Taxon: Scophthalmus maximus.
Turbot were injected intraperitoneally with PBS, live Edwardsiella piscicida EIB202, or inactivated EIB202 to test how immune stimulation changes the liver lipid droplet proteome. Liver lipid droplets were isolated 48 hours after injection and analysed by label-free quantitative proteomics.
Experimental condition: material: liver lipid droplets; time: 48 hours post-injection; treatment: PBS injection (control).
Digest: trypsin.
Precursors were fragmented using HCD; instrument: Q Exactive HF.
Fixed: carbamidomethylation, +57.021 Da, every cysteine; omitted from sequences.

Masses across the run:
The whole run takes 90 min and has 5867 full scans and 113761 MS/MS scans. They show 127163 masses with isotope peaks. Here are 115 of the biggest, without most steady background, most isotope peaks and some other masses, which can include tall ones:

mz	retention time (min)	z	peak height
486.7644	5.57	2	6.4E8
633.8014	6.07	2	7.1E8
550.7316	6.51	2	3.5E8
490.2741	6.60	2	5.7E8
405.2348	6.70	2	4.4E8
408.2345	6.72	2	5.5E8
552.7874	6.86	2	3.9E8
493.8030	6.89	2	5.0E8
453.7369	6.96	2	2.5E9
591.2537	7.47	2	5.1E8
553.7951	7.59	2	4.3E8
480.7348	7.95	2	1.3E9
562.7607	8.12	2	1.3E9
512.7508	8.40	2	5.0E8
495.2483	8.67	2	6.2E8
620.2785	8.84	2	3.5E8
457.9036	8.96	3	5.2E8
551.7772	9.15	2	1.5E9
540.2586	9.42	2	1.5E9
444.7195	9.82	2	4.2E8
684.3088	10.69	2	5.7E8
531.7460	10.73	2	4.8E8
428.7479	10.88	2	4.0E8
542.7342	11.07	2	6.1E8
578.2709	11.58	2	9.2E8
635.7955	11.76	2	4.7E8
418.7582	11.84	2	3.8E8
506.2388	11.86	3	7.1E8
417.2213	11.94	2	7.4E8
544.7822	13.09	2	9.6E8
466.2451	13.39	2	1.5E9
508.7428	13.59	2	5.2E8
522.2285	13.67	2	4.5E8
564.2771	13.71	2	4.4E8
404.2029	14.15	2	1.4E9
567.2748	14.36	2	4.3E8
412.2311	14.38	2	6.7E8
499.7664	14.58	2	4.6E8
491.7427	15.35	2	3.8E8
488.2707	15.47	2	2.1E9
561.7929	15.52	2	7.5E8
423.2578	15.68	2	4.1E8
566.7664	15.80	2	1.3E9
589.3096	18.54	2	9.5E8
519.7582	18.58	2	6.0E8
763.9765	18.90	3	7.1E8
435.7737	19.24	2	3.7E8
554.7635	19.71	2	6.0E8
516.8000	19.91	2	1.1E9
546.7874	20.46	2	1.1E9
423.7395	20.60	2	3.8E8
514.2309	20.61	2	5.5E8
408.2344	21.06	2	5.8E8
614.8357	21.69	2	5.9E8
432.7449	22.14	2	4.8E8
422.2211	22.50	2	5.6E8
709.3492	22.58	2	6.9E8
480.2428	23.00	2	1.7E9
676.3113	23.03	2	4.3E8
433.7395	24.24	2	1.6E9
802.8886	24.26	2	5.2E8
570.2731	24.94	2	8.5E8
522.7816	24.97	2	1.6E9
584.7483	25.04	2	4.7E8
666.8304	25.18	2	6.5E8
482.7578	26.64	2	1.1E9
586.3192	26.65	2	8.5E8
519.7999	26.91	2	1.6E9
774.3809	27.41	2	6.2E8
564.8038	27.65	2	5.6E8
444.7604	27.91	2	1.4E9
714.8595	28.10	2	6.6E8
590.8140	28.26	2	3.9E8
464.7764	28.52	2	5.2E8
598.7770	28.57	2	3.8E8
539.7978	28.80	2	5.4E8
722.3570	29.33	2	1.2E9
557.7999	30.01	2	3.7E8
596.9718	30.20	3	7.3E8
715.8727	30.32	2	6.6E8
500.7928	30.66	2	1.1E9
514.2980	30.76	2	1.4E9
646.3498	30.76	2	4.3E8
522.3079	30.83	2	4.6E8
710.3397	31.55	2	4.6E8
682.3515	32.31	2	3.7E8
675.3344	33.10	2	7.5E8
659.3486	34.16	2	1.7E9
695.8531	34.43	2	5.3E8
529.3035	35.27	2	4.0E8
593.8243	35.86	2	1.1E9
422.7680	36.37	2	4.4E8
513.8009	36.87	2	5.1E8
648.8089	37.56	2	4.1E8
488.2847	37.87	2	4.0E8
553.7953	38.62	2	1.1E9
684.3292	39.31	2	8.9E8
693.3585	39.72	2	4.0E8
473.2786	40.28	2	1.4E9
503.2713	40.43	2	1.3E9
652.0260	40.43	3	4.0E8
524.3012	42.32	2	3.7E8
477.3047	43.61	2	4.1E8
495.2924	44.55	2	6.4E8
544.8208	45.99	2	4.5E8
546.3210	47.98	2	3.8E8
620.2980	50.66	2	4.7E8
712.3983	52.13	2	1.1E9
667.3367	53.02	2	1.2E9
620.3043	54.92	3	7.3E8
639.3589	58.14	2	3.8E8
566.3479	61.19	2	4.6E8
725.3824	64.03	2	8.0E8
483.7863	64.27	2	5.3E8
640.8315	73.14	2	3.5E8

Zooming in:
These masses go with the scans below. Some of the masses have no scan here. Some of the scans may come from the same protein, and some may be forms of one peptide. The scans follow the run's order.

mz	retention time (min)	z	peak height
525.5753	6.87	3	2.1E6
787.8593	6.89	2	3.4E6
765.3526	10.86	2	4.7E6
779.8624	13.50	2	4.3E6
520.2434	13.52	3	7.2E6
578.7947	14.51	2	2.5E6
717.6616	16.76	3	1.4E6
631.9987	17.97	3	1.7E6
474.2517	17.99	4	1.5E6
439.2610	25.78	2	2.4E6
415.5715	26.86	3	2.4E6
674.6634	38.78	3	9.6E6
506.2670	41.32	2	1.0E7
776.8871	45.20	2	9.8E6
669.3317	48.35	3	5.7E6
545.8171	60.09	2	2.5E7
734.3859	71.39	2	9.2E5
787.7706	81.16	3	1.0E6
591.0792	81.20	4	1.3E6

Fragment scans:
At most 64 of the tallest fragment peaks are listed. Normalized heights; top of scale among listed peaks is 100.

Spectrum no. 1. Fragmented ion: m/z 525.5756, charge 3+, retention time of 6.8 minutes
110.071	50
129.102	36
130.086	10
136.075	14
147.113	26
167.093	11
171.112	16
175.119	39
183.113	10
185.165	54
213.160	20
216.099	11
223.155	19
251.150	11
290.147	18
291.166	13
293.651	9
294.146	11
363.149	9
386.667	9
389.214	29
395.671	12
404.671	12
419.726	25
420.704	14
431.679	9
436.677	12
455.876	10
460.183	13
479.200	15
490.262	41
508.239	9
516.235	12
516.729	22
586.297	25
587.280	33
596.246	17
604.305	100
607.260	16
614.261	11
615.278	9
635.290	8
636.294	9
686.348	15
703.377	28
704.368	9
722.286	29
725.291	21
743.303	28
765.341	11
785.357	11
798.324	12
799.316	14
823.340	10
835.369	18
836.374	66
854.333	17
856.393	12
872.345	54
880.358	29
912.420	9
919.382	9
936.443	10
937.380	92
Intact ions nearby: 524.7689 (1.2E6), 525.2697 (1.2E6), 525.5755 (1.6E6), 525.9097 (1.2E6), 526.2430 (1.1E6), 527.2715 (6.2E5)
Annotation:
y1: 175.119
y2: 290.147
y3: 389.214
y4: 490.262
y5: 604.305
y6: 703.377
b5: 614.261
b6: 743.303
b7: 872.345
b7(2+): 436.677
y5-H2O: 586.297
y5-NH3: 587.280
y5-H2O(2+): 293.651
y5-NH3(2+): 294.146
y6-NH3: 686.348
b5-H2O: 596.246
b6-H2O: 725.291
b6-H2O(2+): 363.149
b7-H2O: 854.333
internal NT: 216.099
internal LH-CO: 223.155
internal LH: 251.150
imm H: 110.071
Match: ELHSM(ox)EEVNTVDR, probability 99%
Protein: Putative endoplasmic reticulum resident protein 44 (SMAX5B_012082, A0A2U9AY80)

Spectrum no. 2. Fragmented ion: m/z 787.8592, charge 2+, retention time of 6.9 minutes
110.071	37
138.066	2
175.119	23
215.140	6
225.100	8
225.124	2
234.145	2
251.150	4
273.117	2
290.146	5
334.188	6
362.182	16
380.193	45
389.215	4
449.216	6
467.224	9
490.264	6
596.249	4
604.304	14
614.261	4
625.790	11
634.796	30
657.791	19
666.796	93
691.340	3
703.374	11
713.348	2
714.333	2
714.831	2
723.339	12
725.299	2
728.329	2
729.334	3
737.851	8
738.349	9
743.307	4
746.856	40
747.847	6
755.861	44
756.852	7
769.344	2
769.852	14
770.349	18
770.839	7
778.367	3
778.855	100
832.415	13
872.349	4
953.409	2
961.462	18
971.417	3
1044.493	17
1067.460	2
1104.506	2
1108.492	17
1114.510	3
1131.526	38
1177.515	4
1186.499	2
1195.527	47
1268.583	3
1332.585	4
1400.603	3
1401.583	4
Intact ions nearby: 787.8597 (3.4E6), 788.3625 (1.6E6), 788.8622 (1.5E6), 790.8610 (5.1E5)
Same neutral mass as scan 1, in a different charge state and at about the same time. The peaks in common include that scan's b6, b7, y1, y2, y3, y4, y5 and y6.
Annotation:
y1: 175.119
y2: 290.146
y3: 389.215
y4: 490.264
y5: 604.304
y6: 703.374
y7: 832.415
y8: 961.462
y9: 1108.492
y10: 1195.527
y11: 1332.585
y11(2+): 666.796
y12(2+): 723.339
b3: 380.193
b4: 467.224
b5: 614.261
b6: 743.307
b7: 872.349
b8: 971.417
b10: 1186.499
b12: 1400.603
y2-NH3: 273.117
y9-CH4SO: 1044.493
y10-CH4SO: 1131.526
y10-H2O: 1177.515
y11-CH4SO: 1268.583
y11-CH4SO(2+): 634.796
y11-H2O(2+): 657.791
y12-CH4SO(2+): 691.340
y12-H2O(2+): 714.333
y12-NH3(2+): 714.831
b2-H2O: 225.124
b3-H2O: 362.182
b4-H2O: 449.216
b5-H2O: 596.249
b6-H2O: 725.299
b8-H2O: 953.409
a2: 215.140
p-CH4SO(2+): 755.861
p-H2O(2+): 778.855
internal HS: 225.100
internal LH: 251.150
imm H: 110.071
Match: ELHSM(ox)EEVNTVDR, probability 99%
Protein: Putative endoplasmic reticulum resident protein 44 (SMAX5B_012082, A0A2U9AY80)

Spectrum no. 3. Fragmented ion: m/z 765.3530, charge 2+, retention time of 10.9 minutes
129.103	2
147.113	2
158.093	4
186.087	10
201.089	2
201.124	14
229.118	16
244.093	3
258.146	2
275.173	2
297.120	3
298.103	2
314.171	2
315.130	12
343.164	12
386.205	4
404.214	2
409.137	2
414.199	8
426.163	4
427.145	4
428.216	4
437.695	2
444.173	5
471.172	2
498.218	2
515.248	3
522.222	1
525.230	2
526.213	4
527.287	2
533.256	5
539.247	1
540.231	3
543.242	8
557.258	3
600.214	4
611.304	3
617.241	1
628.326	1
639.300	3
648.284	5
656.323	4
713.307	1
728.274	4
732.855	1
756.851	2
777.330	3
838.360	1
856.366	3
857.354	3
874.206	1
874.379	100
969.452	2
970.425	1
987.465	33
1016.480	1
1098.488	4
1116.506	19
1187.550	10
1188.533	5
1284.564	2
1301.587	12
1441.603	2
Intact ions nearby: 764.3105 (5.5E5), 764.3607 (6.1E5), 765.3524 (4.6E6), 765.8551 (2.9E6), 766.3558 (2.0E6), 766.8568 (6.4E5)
Annotation:
y1: 147.113
y2: 275.173
y3: 404.214
y4: 533.256
y5: 648.284
y6: 777.330
y7: 874.379
y7(2+): 437.695
y8: 987.465
y9: 1116.506
y10: 1187.550
y11: 1301.587
b2: 229.118
b3: 343.164
b4: 414.199
b5: 543.242
b6: 656.323
y1-H2O: 129.103
y2-NH3: 258.146
y3-H2O: 386.205
y4-H2O: 515.248
y7-H2O: 856.366
y7-NH3: 857.354
y8-H2O: 969.452
y9-H2O: 1098.488
y11-NH3: 1284.564
b5-H2O: 525.230
b5-NH3: 526.213
b6-NH3: 639.300
a2: 201.124
a6: 628.326
internal NA-CO: 158.093
internal NA: 186.087
internal AE: 201.089
internal EN: 244.093
internal ENA-H2O: 297.120
internal AEL: 314.171
internal ENA: 315.130
internal NAEL: 428.216
internal ENAE: 444.173
internal PEDE: 471.172
internal PEDEE: 600.214
internal PEDEEQ: 728.274
Match: VENAELPEDEEQK, probability 99%
Protein: 26S proteasome non-ATPase regulatory subunit 1 (F2P81_005578, A0A2U9C439)

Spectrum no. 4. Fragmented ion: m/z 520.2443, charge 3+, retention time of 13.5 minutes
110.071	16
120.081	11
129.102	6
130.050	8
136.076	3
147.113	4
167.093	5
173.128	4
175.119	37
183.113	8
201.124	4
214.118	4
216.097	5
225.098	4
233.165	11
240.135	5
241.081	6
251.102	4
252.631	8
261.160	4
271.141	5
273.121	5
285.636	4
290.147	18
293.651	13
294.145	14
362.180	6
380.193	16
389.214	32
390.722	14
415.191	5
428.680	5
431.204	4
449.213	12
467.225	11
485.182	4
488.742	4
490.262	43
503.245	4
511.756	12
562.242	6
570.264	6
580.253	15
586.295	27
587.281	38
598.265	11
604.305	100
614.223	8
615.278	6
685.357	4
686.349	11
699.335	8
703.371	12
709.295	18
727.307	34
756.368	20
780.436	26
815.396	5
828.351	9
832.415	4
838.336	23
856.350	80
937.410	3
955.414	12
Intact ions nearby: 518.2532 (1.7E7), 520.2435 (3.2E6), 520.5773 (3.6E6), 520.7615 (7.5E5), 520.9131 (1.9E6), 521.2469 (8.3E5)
Compared with scan 2, the neutral mass is about 15.99 Da lighter. Recurring here: that scan's b4, y1, y2, y3, y4, y5, y6 and y7. Shifted by that mass: that scan's b5 to 598.265, b6 to 727.307, b7 to 856.350, b8 to 955.414.
Annotation:
y1: 175.119
y2: 290.147
y3: 389.214
y4: 490.262
y5: 604.305
y6: 703.371
y7: 832.415
b3: 380.193
b4: 467.225
b5: 598.265
b6: 727.307
b7: 856.350
b7(2+): 428.680
b8: 955.414
y2-NH3: 273.121
y5-H2O: 586.295
y5-NH3: 587.281
y5-H2O(2+): 293.651
y5-NH3(2+): 294.145
y6-H2O: 685.357
y6-NH3: 686.349
y7-NH3: 815.396
b3-H2O: 362.180
b4-H2O: 449.213
b5-H2O: 580.253
b6-H2O: 709.295
b7-H2O: 838.336
b8-H2O: 937.410
a7: 828.351
internal TV-CO: 173.128
internal TV-H2O: 183.113
internal TV: 201.124
internal VN: 214.118
internal NT: 216.097
internal HS: 225.098
internal HSME: 485.182
imm H: 110.071
Match: ELHSMEEVNTVDR, probability 99%
Protein: Putative endoplasmic reticulum resident protein 44 (SMAX5B_012082, A0A2U9AY80)

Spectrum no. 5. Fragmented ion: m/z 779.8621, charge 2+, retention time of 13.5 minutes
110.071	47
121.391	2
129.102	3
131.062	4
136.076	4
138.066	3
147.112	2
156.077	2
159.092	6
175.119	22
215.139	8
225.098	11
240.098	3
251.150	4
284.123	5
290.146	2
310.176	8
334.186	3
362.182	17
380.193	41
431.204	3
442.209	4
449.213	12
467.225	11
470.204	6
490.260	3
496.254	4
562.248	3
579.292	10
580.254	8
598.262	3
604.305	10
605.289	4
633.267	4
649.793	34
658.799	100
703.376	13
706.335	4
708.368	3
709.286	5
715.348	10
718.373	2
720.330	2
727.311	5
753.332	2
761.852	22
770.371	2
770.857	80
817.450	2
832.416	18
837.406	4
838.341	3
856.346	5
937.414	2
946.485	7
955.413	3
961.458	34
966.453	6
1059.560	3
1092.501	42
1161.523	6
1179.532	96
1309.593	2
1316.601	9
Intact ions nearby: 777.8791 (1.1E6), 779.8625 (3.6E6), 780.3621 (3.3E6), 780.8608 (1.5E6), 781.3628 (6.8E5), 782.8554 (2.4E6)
The same neutral mass as scan 4, in a different charge state and at about the same time. The peaks in common include scan 4's b7, b8, y1, y2, y4, y5, y6 and y7.
Annotation:
y1: 175.119
y2: 290.146
y4: 490.260
y5: 604.305
y6: 703.376
y7: 832.416
y8: 961.458
y9: 1092.501
y10: 1179.532
y11: 1316.601
y11(2+): 658.799
b3: 380.193
b4: 467.225
b5: 598.262
b6: 727.311
b7: 856.346
b8: 955.413
y10-H2O: 1161.523
y11-H2O(2+): 649.793
y12-H2O(2+): 706.335
b3-H2O: 362.182
b4-H2O: 449.213
b5-H2O: 580.254
b7-H2O: 838.341
b8-H2O: 937.414
a2: 215.139
p-H2O(2+): 770.857
internal HS: 225.098
internal LH: 251.150
imm H: 110.071
Match: ELHSMEEVNTVDR, probability 99%
Protein: Putative endoplasmic reticulum resident protein 44 (SMAX5B_012082, A0A2U9AY80)

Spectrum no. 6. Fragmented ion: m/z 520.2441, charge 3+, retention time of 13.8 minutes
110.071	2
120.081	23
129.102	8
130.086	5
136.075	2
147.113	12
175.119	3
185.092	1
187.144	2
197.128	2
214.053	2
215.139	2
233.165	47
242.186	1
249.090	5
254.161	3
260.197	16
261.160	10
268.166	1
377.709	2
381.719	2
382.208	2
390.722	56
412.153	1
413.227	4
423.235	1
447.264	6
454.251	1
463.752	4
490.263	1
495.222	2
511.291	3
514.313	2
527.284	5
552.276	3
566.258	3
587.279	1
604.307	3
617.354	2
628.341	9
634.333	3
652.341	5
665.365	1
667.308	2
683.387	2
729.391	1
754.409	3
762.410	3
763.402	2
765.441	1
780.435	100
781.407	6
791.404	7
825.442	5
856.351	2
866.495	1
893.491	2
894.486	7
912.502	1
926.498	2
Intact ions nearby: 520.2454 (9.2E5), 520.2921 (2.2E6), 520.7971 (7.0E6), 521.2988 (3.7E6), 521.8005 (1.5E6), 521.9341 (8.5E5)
The same precursor as scan 4 and at about the same time. The peaks in common include that scan's b7, y1, y4 and y5.
Annotation:
y1: 175.119
y4: 490.263
y5: 604.307
b7: 856.351
y5-NH3: 587.279
a2: 215.139
imm H: 110.071
Match: ELHSMEEVNTVDR, probability 90%
Protein: Putative endoplasmic reticulum resident protein 44 (SMAX5B_012082, A0A2U9AY80)
Likely also present: FLPRPPGEK [z=2] - y1 147.113, b2 261.160, b4 514.313, y5 527.284, y6 683.387, b7 765.441, y7 780.435, b8 894.486

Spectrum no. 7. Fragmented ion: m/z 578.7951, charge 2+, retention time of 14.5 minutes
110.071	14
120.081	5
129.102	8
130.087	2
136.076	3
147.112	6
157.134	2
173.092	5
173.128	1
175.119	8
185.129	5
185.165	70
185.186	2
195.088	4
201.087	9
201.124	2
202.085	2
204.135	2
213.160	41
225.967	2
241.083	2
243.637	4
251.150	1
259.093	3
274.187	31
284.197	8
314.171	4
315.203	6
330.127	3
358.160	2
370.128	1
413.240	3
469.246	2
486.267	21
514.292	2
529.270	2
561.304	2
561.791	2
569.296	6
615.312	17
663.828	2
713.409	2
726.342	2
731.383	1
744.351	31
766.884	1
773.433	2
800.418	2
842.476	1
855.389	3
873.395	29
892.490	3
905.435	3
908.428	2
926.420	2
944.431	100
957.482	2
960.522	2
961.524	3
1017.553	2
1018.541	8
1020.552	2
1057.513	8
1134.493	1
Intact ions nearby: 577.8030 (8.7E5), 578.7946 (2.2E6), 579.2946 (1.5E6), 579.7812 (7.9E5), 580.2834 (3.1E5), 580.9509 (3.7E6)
Annotation:
y1: 175.119
y2: 274.187
y4: 486.267
y5: 615.312
y6: 744.351
y7: 873.395
y8: 944.431
y9: 1057.513
b2: 213.160
b3: 284.197
b4: 413.240
y6-H2O: 726.342
y7-H2O: 855.389
y8-H2O: 926.420
a2: 185.165
internal LA-CO: 157.134
internal AE-CO: 173.092
internal LA: 185.129
internal AE: 201.087
internal EE-H2O: 241.083
internal EE: 259.093
internal LAE: 314.171
internal AEE: 330.127
Match: VLAEEEPDVR, probability 99%
Protein: Excitatory amino acid transporter 1 (SMAX5B_002986, A0A2U9CGJ4)

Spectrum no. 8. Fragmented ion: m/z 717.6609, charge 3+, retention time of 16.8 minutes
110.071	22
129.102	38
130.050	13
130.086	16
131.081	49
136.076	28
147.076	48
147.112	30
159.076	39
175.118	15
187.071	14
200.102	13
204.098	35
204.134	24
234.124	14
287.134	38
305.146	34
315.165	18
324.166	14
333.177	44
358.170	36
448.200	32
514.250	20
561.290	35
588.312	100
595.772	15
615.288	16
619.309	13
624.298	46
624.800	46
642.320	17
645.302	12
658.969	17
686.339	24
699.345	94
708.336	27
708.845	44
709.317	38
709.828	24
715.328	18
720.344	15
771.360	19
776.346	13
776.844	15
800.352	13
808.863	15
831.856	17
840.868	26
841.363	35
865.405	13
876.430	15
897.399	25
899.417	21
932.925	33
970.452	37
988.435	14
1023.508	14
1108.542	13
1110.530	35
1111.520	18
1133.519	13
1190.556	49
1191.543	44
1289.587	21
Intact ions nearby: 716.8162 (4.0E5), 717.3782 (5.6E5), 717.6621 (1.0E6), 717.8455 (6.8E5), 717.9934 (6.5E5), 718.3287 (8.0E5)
Annotation:
y1: 147.112
y5: 642.320
y6: 771.360
y7: 899.417
y8: 970.452
y9: 1133.519
y10: 1190.556
y10(2+): 595.772
y11: 1289.587
y11(2+): 645.302
y13(2+): 776.346
y14(2+): 840.868
y15(2+): 897.399
y16(2+): 932.925
b2: 159.076
b3: 287.134
b4: 358.170
b7: 715.328
y1-H2O: 129.102
y1-NH3: 130.086
y5-H2O: 624.298
y12-H2O(2+): 709.828
y14-CH4SO(2+): 808.863
y14-H2O(2+): 831.856
y15-CH4SO(2+): 865.405
y17-NH3(2+): 988.435
a2: 131.081
imm H: 110.071
imm Y: 136.076
y13(2+)+i: 776.844
y14(2+)+i: 841.363
Match: SAQAIEDM(ox)VGYAQETQHEK, probability 99%
Protein: 26S proteasome non-ATPase regulatory subunit 1 (F2P81_005578, A0A2U9C439)

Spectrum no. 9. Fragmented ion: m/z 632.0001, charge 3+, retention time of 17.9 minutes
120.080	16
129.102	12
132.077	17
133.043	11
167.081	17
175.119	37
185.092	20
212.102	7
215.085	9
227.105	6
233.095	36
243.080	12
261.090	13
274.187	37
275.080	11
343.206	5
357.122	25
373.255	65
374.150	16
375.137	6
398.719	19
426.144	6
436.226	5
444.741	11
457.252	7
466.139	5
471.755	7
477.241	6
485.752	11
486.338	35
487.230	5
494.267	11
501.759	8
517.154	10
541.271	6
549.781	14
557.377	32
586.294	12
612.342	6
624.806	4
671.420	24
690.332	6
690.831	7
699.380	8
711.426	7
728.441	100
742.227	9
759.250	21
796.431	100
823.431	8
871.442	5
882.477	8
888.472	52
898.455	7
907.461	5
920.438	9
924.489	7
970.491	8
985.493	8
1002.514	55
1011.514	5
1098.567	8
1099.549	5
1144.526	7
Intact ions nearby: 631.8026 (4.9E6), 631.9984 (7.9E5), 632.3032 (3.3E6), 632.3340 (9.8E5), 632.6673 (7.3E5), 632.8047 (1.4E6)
Annotation:
y1: 175.119
y3: 343.206
y4: 457.252
y5: 586.294
y6: 699.380
y7: 796.431
y7(2+): 398.719
y8: 924.489
b2(2+): 129.102
b7: 823.431
b8: 970.491
b8(2+): 485.752
b9(2+): 549.781
y8-NH3: 907.461
b8-NH3(2+): 477.241
b9-NH3(2+): 541.271
internal PNFQ: 487.230
imm F: 120.080
Match: KKEPEPNFQPLENPAR, probability 99%
Protein: 26S proteasome non-ATPase regulatory subunit 1 (F2P81_005578, A0A2U9C439)
Likely also present: EMNCGNAIVVR [z=2] - b2 261.090, y2 274.187, y3 373.255, y4 486.338, y5 557.377, y6 671.420, y7 728.441, y8 888.472, y9 1002.514

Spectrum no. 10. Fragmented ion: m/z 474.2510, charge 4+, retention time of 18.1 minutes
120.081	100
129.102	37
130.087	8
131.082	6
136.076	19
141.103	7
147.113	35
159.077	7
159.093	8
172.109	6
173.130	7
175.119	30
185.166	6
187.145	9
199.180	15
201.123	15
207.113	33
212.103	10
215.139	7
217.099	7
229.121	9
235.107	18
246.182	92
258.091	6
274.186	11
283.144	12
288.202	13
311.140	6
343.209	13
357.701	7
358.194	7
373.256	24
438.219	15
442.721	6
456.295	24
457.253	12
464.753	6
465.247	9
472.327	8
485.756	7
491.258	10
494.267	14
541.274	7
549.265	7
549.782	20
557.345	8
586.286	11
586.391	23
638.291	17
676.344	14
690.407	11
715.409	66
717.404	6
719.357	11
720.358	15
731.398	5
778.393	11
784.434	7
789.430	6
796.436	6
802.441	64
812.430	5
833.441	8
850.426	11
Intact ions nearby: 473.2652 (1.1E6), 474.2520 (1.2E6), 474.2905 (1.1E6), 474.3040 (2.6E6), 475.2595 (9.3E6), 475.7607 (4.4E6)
The same neutral mass as scan 9, in a different charge state and at about the same time. The peaks in common include that scan's b2(2+), b8(2+), b9(2+), y1, y3, y4, y5 and y7.
Annotation:
y1: 175.119
y3: 343.209
y3(2+): 172.109
y4: 457.253
y5: 586.286
y7: 796.436
b2(2+): 129.102
b8(2+): 485.756
b9(2+): 549.782
b9-NH3(2+): 541.274
imm F: 120.081
Match: KKEPEPNFQPLENPAR, probability 90%
Protein: 26S proteasome non-ATPase regulatory subunit 1 (F2P81_005578, A0A2U9C439)

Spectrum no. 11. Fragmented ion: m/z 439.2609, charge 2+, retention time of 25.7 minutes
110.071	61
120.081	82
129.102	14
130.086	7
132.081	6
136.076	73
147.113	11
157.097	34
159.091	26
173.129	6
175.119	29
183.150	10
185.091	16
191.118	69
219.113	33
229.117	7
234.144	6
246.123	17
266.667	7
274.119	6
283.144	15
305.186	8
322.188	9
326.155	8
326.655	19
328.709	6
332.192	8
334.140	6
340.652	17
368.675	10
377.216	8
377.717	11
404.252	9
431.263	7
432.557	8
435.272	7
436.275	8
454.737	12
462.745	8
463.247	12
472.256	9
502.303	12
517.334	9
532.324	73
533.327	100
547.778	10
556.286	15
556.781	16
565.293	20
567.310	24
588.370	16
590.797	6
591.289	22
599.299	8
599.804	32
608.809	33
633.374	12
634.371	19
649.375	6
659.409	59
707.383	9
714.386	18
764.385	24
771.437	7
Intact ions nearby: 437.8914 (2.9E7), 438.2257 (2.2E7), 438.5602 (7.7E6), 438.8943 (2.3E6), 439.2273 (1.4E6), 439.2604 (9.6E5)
Annotation:
y1: 147.113
y2: 234.144
y3: 305.186
y4: 404.252
y5: 517.334
y6: 588.370
y7: 659.409
b2: 219.113
y1-H2O: 129.102
y1-NH3: 130.086
a2: 191.118
imm F: 120.081
Match: AFAALVASK, probability 99%
Protein: 26S proteasome non-ATPase regulatory subunit 1 (F2P81_005578, A0A2U9C439)

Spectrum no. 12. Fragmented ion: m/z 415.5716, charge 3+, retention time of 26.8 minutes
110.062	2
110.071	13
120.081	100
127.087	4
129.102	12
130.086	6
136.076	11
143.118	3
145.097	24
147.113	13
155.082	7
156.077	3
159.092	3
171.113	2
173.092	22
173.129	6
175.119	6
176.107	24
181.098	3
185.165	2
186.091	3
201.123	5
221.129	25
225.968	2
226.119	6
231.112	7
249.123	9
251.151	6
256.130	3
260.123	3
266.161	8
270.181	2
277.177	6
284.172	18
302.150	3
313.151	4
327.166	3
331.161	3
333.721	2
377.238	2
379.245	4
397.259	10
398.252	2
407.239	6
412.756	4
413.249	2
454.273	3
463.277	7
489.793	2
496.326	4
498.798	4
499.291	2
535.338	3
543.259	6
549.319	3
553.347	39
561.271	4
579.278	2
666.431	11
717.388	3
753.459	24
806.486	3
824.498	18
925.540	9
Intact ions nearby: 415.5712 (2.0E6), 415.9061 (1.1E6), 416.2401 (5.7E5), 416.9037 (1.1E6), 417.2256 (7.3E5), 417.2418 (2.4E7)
Annotation:
y1: 147.113
y2: 284.172
y3: 397.259
y4: 496.326
y5: 553.347
y5(2+): 277.177
y6: 666.431
y6(2+): 333.721
y7: 753.459
y7(2+): 377.238
y8: 824.498
y8(2+): 412.756
y9: 925.540
y9(2+): 463.277
y10(2+): 498.798
y11(2+): 549.319
b2: 249.123
b6: 579.278
y1-H2O: 129.102
y1-NH3: 130.086
y2-H2O: 266.161
y3-H2O: 379.245
y8-H2O: 806.486
y9-H2O(2+): 454.273
y10-H2O(2+): 489.793
b2-H2O: 231.112
b3-H2O: 302.150
b6-H2O: 561.271
a2: 221.129
internal LG-CO: 143.118
internal TA-CO: 145.097
internal TA-H2O: 155.082
internal LG: 171.113
internal TA: 173.092
internal SL-CO: 173.129
internal SL: 201.123
internal IH: 251.151
internal TAS: 260.123
internal LGV: 270.181
internal ATAS: 331.161
internal GVIH: 407.239
imm H: 110.071
imm F: 120.081
Match: FTATASLGVIHK, probability 99%
Protein: 26S proteasome non-ATPase regulatory subunit 1 (F2P81_005578, A0A2U9C439)

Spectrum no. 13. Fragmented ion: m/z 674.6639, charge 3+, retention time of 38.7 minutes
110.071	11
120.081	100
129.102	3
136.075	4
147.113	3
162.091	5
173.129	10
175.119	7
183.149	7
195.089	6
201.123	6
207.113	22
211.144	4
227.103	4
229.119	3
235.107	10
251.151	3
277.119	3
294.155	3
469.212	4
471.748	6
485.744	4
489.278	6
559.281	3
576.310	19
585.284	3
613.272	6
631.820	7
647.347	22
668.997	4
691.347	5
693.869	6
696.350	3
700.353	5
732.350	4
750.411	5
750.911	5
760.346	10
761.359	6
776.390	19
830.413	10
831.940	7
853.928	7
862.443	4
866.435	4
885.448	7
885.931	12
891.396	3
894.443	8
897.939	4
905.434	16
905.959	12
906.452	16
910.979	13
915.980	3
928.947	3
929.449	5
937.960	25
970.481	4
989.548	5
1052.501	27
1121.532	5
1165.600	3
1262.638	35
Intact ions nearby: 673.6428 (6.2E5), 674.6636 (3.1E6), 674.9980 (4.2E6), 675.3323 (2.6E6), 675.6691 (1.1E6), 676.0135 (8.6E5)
Annotation:
y1: 175.119
y4: 489.278
y5: 576.310
y6: 647.347
y7: 776.390
y8: 905.434
y9: 1052.501
y11: 1262.638
y11(2+): 631.820
y12(2+): 700.353
y14(2+): 830.413
y15(2+): 894.443
y16(2+): 937.960
b2: 235.107
b6: 760.346
b8: 970.481
b8(2+): 485.744
b9(2+): 559.281
y12-H2O(2+): 691.347
y15-CH4SO(2+): 862.443
y15-NH3(2+): 885.931
y16-CH4SO(2+): 905.959
y16-H2O(2+): 928.947
y16-NH3(2+): 929.449
b6-CH4SO: 696.350
a2: 207.113
a6: 732.350
internal TV-CO: 173.129
internal PI-CO: 183.149
internal TV: 201.123
internal PI: 211.144
internal LH: 251.151
internal FE: 277.119
imm H: 110.071
imm F: 120.081
y16-CH4SO(2+)+i: 906.452
Match: FSQM(ox)LHPIFEEASNTVR, probability 99%
Protein: Putative endoplasmic reticulum resident protein 44 (SMAX5B_012082, A0A2U9AY80)

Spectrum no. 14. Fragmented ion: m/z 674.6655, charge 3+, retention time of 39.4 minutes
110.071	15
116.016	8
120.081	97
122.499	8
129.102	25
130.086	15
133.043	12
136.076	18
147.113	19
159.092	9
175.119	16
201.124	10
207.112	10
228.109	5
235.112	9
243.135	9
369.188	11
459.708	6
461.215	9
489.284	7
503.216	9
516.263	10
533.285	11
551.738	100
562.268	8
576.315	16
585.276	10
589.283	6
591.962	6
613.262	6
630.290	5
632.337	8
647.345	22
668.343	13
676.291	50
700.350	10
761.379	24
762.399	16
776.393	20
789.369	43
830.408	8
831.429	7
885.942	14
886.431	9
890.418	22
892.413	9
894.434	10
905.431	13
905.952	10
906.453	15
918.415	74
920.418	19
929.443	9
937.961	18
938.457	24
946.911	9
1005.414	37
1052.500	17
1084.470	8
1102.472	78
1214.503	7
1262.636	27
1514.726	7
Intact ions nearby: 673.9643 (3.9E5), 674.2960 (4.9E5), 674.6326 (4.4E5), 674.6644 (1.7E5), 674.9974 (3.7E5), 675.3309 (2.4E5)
The same precursor as scan 13. The peaks in common include scan 13's y7, y8, y9, y11, y12(2+), y14(2+), y15(2+) and y16(2+).
Annotation:
y1: 175.119
y4: 489.284
y5: 576.315
y6: 647.345
y7: 776.393
y8: 905.431
y9: 1052.500
y11: 1262.636
y12(2+): 700.350
y14(2+): 830.408
y15(2+): 894.434
y16(2+): 937.961
b2: 235.112
y15-NH3(2+): 885.942
y16-CH4SO(2+): 905.952
y16-NH3(2+): 929.443
a2: 207.112
imm H: 110.071
imm F: 120.081
y16-CH4SO(2+)+i: 906.453
y16(2+)+i: 938.457
Match: FSQM(ox)LHPIFEEASNTVR, probability 99%
Protein: Putative endoplasmic reticulum resident protein 44 (SMAX5B_012082, A0A2U9AY80)

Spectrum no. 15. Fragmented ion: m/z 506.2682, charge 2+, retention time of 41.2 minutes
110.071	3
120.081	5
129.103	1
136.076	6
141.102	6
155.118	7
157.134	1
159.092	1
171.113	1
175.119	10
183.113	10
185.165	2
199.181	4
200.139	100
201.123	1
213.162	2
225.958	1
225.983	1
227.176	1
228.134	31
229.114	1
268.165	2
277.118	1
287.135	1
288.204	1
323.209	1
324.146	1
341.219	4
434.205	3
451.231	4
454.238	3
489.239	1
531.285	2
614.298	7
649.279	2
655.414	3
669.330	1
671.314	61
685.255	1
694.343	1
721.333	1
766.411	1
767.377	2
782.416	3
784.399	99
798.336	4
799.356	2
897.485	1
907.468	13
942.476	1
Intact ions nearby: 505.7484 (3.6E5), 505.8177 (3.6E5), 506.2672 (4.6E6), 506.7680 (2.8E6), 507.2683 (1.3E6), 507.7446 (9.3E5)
Annotation:
y1: 175.119
y3: 451.231
y4: 614.298
y5: 671.314
y6: 784.399
y7: 897.485
b2: 228.134
b3: 341.219
y2-NH3: 287.135
y3-NH3: 434.205
y6-NH3: 767.377
b3-H2O: 323.209
a2: 200.139
internal IG: 171.113
internal II-CO: 199.181
internal II: 227.176
internal FE: 277.118
imm F: 120.081
imm Y: 136.076
Match: NIIGYFER, probability 99%
Protein: Putative endoplasmic reticulum resident protein 44 (SMAX5B_012082, A0A2U9AY80)

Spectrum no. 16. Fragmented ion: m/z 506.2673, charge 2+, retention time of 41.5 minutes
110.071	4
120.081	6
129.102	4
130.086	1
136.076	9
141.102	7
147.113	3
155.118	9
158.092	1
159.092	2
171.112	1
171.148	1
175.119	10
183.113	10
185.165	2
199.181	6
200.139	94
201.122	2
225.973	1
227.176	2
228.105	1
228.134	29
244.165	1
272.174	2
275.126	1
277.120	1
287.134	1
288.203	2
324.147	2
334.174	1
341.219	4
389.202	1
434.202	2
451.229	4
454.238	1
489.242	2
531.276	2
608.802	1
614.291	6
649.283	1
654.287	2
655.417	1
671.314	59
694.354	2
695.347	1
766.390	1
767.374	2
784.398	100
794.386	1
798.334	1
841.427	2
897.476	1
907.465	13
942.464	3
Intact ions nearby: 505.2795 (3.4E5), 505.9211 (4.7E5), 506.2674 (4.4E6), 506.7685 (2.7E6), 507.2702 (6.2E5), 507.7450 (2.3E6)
The same precursor as scan 15 and at about the same time. The peaks in common include scan 15's b2, b3, y1, y3, y4, y5, y6 and y7.
Annotation:
y1: 175.119
y3: 451.229
y4: 614.291
y5: 671.314
y6: 784.398
y7: 897.476
b2: 228.134
b3: 341.219
y1-NH3: 158.092
y2-NH3: 287.134
y3-NH3: 434.202
y5-NH3: 654.287
y6-H2O: 766.390
y6-NH3: 767.374
a2: 200.139
internal IG: 171.112
internal II-CO: 199.181
internal II: 227.176
internal FE: 277.120
internal IGY: 334.174
imm F: 120.081
imm Y: 136.076
Match: NIIGYFER, probability 99%
Protein: Putative endoplasmic reticulum resident protein 44 (SMAX5B_012082, A0A2U9AY80)

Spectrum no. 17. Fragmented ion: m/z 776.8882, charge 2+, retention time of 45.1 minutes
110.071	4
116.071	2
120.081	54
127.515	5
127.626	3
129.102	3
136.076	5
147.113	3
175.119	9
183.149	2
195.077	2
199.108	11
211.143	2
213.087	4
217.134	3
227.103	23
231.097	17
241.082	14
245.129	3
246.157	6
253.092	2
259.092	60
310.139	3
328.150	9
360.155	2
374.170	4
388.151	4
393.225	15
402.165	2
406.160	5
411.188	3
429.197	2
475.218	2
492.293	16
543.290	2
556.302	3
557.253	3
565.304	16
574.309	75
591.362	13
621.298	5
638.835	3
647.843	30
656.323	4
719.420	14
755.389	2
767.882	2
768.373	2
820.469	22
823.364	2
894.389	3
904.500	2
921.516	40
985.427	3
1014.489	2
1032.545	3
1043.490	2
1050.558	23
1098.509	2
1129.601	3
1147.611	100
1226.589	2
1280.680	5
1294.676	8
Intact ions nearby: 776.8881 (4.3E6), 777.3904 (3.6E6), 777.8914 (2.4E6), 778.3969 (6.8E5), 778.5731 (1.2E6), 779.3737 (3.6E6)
Annotation:
y1: 175.119
y2: 246.157
y3: 393.225
y4: 492.293
y5: 591.362
y6: 719.420
y7: 820.469
y8: 921.516
y9: 1050.558
y10: 1147.611
y10(2+): 574.309
y11: 1294.676
y11(2+): 647.843
b2: 259.092
b3: 406.160
y9-H2O: 1032.545
y10-H2O: 1129.601
y10-H2O(2+): 565.304
y11-H2O(2+): 638.835
b2-H2O: 241.082
b3-H2O: 388.151
a2: 231.097
p-H2O(2+): 767.882
p-NH3(2+): 768.373
internal PE-CO: 199.108
internal FP-CO: 217.134
internal PE: 227.103
internal FP: 245.129
internal PET-H2O: 310.139
internal PET: 328.150
internal EFP: 374.170
internal PETT: 429.197
internal FPET: 475.218
internal PETTQ: 557.253
internal PETTQV: 656.323
imm F: 120.081
Match: EEFPETTQVVFAR, probability 99%
Protein: Putative endoplasmic reticulum resident protein 44 (SMAX5B_012082, A0A2U9AY80)

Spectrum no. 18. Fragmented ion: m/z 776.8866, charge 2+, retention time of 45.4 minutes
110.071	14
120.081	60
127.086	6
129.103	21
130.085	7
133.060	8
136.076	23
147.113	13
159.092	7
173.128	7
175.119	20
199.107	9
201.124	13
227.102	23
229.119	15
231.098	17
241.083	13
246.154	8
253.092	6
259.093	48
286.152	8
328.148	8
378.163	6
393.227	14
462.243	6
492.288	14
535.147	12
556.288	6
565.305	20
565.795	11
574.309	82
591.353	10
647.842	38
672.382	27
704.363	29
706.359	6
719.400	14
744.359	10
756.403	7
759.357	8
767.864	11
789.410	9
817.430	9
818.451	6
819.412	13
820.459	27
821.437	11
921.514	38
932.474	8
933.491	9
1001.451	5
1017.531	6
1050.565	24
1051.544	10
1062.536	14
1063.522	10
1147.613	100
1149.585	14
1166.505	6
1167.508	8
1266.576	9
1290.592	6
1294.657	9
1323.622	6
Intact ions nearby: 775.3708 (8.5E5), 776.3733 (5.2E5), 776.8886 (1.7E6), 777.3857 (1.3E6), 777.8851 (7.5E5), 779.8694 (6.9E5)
Same precursor as scan 17 and at about the same time. Shared peaks include scan 17's y5, y7, y8, y9, y10, y10(2+), y11 and y11(2+).
Annotation:
y1: 175.119
y2: 246.154
y3: 393.227
y4: 492.288
y5: 591.353
y7: 820.459
y8: 921.514
y9: 1050.565
y10: 1147.613
y10(2+): 574.309
y11: 1294.657
y11(2+): 647.842
b2: 259.093
y10-H2O(2+): 565.305
y10-NH3(2+): 565.795
b2-H2O: 241.083
b11-NH3: 1290.592
a2: 231.098
a3: 378.163
internal PE-CO: 199.107
internal PE: 227.102
internal PET: 328.148
imm F: 120.081
Match: EEFPETTQVVFAR, probability 99%
Protein: Putative endoplasmic reticulum resident protein 44 (SMAX5B_012082, A0A2U9AY80)

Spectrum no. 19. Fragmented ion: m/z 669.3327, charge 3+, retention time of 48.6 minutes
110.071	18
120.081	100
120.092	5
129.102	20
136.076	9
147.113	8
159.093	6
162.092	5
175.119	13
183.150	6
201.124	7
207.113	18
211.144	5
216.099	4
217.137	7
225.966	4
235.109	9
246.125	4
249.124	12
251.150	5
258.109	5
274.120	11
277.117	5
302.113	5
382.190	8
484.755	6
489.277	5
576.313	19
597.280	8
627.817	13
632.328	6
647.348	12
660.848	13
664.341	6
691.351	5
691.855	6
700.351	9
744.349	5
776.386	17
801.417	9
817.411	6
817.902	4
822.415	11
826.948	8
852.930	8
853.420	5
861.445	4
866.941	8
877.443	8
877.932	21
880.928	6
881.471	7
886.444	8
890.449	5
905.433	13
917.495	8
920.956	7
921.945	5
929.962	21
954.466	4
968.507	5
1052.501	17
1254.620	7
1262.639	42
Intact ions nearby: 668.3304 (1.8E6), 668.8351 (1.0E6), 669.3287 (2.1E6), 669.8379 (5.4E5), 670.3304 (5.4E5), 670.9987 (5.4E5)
Compared with scan 13, this peptide measures about 15.99 Da lighter. Shared peaks include scan 13's y4, y5, y6, y7, y8, y9, y11 and y12(2+). Moved by the same mass, divided by the ion's charge: scan 13's b6 to 744.349, y14(2+) to 822.415, y15(2+) to 886.444, y16(2+) to 929.962.
Annotation:
y1: 175.119
y4: 489.277
y5: 576.313
y6: 647.348
y7: 776.386
y8: 905.433
y9: 1052.501
y11: 1262.639
y12(2+): 700.351
y14(2+): 822.415
y15(2+): 886.444
y16(2+): 929.962
b2: 235.109
b6: 744.349
y12-H2O(2+): 691.351
y15-H2O(2+): 877.443
y15-NH3(2+): 877.932
y16-H2O(2+): 920.956
a2: 207.113
internal PI-CO: 183.150
internal TV: 201.124
internal PI: 211.144
internal SQ: 216.099
internal FE-CO: 249.124
internal LH: 251.150
internal FE: 277.117
internal MLH: 382.190
imm H: 110.071
imm F: 120.081
y12-H2O(2+)+i: 691.855
Match: FSQMLHPIFEEASNTVR, probability 99%
Protein: Putative endoplasmic reticulum resident protein 44 (SMAX5B_012082, A0A2U9AY80)

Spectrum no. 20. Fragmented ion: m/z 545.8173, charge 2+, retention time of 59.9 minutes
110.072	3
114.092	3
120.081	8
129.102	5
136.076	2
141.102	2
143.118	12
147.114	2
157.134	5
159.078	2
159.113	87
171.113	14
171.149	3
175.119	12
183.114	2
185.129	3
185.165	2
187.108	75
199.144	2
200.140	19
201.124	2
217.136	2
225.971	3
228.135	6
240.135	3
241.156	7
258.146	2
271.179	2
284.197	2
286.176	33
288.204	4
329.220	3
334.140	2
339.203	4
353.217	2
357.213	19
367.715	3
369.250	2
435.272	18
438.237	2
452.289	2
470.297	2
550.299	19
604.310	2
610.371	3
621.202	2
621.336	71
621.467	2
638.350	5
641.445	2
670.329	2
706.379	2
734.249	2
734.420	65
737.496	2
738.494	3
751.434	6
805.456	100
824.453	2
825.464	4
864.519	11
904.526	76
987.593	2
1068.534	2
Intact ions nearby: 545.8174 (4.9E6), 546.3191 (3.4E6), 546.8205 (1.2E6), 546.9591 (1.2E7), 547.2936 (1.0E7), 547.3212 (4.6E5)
Annotation:
y1: 175.119
y2: 288.204
y3: 435.272
y4: 550.299
y5: 621.336
y6: 734.420
y6(2+): 367.715
y7: 805.456
y8: 904.526
b2: 187.108
b3: 286.176
b4: 357.213
b5: 470.297
y2-NH3: 271.179
y5-NH3: 604.310
b4-H2O: 339.203
b5-H2O: 452.289
b7-H2O: 638.350
a2: 159.113
a4: 329.220
internal VA-CO: 143.118
internal AI-CO: 157.134
internal VA: 171.113
internal VV-CO: 171.149
internal AI: 185.129
internal VV: 199.144
internal VAI: 284.197
internal ADF: 334.140
imm F: 120.081
Match: SVVAIADFIR, probability 99%
Protein: Putative endoplasmic reticulum resident protein 44 (SMAX5B_012082, A0A2U9AY80)

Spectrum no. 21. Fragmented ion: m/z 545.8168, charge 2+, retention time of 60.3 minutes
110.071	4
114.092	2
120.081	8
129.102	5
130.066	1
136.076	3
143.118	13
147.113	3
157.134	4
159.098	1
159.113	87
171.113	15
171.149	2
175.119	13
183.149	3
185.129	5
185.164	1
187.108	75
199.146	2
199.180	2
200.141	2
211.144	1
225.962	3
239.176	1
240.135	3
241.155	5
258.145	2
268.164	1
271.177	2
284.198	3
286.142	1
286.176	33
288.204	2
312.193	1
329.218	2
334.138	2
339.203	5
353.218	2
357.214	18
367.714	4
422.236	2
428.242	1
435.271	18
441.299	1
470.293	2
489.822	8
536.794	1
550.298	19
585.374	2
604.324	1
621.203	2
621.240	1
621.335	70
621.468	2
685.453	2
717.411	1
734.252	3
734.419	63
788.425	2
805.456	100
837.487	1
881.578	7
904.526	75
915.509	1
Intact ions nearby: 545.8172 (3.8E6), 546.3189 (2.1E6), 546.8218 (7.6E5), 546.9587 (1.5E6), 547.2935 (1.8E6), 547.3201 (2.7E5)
Same precursor as scan 20 and at about the same time. The peaks in common include scan 20's y2, y3, y4, y5, y6, y6(2+), y7 and y8.
Annotation:
y1: 175.119
y2: 288.204
y3: 435.271
y4: 550.298
y5: 621.335
y6: 734.419
y6(2+): 367.714
y7: 805.456
y8: 904.526
b2: 187.108
b3: 286.176
b4: 357.214
b5: 470.293
y2-NH3: 271.177
y7-NH3: 788.425
b3-H2O: 268.164
b4-H2O: 339.203
a2: 159.113
a4: 329.218
internal VA-CO: 143.118
internal AI-CO: 157.134
internal VA: 171.113
internal VV-CO: 171.149
internal AI: 185.129
internal VV: 199.146
internal VAI: 284.198
internal ADF: 334.138
imm F: 120.081
Match: SVVAIADFIR, probability 99%
Protein: Putative endoplasmic reticulum resident protein 44 (SMAX5B_012082, A0A2U9AY80)

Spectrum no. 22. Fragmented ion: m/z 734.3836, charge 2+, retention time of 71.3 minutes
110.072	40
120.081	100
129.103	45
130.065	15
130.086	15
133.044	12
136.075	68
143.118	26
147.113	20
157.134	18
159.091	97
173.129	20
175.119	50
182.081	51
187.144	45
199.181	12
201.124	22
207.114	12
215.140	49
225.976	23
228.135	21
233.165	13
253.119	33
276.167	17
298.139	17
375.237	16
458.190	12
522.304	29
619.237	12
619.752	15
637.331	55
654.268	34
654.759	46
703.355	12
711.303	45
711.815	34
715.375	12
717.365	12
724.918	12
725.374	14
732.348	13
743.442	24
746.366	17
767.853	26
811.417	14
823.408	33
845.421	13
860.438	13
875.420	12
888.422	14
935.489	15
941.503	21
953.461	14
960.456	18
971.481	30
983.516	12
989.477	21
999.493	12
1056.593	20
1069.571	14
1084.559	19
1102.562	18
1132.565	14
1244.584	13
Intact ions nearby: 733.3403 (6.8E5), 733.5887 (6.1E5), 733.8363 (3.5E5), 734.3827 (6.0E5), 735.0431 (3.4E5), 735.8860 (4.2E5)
Annotation:
y1: 182.081
y2: 253.119
b2: 215.140
b7: 746.366
b8: 845.421
b10: 989.477
b11: 1102.562
b10-H2O: 971.481
b11-H2O: 1084.559
a2: 187.144
p-H2O(2+): 725.374
imm Y: 136.075
Match: TILESSDVSGLLAY, probability 99%
Protein: 26S proteasome non-ATPase regulatory subunit 1 (F2P81_005578, A0A2U9C439)

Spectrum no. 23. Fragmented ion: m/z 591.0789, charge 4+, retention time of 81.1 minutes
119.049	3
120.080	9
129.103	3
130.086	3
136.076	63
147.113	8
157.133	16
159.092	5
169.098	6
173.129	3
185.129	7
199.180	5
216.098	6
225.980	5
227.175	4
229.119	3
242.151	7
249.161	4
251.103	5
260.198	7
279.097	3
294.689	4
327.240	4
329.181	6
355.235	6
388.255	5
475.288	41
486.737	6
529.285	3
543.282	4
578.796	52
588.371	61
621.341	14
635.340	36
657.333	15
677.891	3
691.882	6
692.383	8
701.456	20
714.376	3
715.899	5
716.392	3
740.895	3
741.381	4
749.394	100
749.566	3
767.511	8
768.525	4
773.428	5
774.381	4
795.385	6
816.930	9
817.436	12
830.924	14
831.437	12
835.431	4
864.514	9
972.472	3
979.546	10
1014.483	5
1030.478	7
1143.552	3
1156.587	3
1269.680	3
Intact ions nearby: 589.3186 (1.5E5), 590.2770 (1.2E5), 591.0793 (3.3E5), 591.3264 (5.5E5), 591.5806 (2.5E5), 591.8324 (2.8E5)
Annotation:
y1: 147.113
y2: 260.198
y3: 388.255
y4: 475.288
y5: 588.371
y5(2+): 294.689
y6: 701.456
y7: 864.514
y8: 979.546
b2: 185.129
b3: 242.151
b4: 355.235
b12: 1156.587
b12(2+): 578.796
b13: 1269.680
b13(2+): 635.340
b14(2+): 691.882
b15(2+): 749.394
b16(2+): 830.924
y1-H2O: 129.103
y1-NH3: 130.086
b8-NH3: 773.428
a2: 157.133
a4: 327.240
internal LI-CO: 199.180
internal SQ: 216.098
internal LI: 227.175
internal DI: 229.119
internal DY-CO: 251.103
internal DY: 279.097
internal LSQ: 329.181
imm Y: 136.076
b14(2+)+i: 692.383
Match: ALGLIHANHGGDIIDYLLSQLK, probability 99%
Protein: 26S proteasome non-ATPase regulatory subunit 1 (F2P81_005578, A0A2U9C439)

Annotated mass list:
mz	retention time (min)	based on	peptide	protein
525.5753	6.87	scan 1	ELHSM(ox)EEVNTVDR	Putative endoplasmic reticulum resident protein 44 (A0A2U9AY80)
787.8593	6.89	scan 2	ELHSM(ox)EEVNTVDR	Putative endoplasmic reticulum resident protein 44 (A0A2U9AY80)
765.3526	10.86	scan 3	VENAELPEDEEQK	26S proteasome non-ATPase regulatory subunit 1 (A0A2U9C439)
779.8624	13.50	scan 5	ELHSMEEVNTVDR	Putative endoplasmic reticulum resident protein 44 (A0A2U9AY80)
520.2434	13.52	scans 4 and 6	ELHSMEEVNTVDR	Putative endoplasmic reticulum resident protein 44 (A0A2U9AY80)
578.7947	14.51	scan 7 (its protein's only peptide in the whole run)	VLAEEEPDVR	Excitatory amino acid transporter 1 (A0A2U9CGJ4) (rests on one peptide)
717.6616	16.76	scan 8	SAQAIEDM(ox)VGYAQETQHEK	26S proteasome non-ATPase regulatory subunit 1 (A0A2U9C439)
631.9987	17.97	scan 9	KKEPEPNFQPLENPAR	26S proteasome non-ATPase regulatory subunit 1 (A0A2U9C439)
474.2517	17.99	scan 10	KKEPEPNFQPLENPAR	26S proteasome non-ATPase regulatory subunit 1 (A0A2U9C439)
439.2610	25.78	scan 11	AFAALVASK	26S proteasome non-ATPase regulatory subunit 1 (A0A2U9C439)
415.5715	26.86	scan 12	FTATASLGVIHK	26S proteasome non-ATPase regulatory subunit 1 (A0A2U9C439)
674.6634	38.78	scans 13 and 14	FSQM(ox)LHPIFEEASNTVR	Putative endoplasmic reticulum resident protein 44 (A0A2U9AY80)
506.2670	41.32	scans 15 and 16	NIIGYFER	Putative endoplasmic reticulum resident protein 44 (A0A2U9AY80)
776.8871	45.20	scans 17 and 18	EEFPETTQVVFAR	Putative endoplasmic reticulum resident protein 44 (A0A2U9AY80)
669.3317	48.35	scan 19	FSQMLHPIFEEASNTVR	Putative endoplasmic reticulum resident protein 44 (A0A2U9AY80)
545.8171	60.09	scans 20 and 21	SVVAIADFIR	Putative endoplasmic reticulum resident protein 44 (A0A2U9AY80)
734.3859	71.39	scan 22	TILESSDVSGLLAY	26S proteasome non-ATPase regulatory subunit 1 (A0A2U9C439)
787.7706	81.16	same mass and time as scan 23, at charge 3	ALGLIHANHGGDIIDYLLSQLK	26S proteasome non-ATPase regulatory subunit 1 (A0A2U9C439)
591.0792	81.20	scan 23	ALGLIHANHGGDIIDYLLSQLK	26S proteasome non-ATPase regulatory subunit 1 (A0A2U9C439)

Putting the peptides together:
- Scans 1, 2, 4, 5, 6, 13, 14, 15, 16, 17, 18, 19, 20 and 21: 5 peptides of Putative endoplasmic reticulum resident protein 44 (SMAX5B_012082, A0A2U9AY80). These scans cover residues 61-90, 129-138, 147-159 and 163-170 of its 410 residues.
- Scans 3, 8, 9, 10, 11, 12, 22 and 23: 7 peptides of 26S proteasome non-ATPase regulatory subunit 1 (F2P81_005578, A0A2U9C439). These scans cover residues 58-66, 113-125, 167-180, 403-414, 446-467, 526-544 and 880-895 of its 965 residues.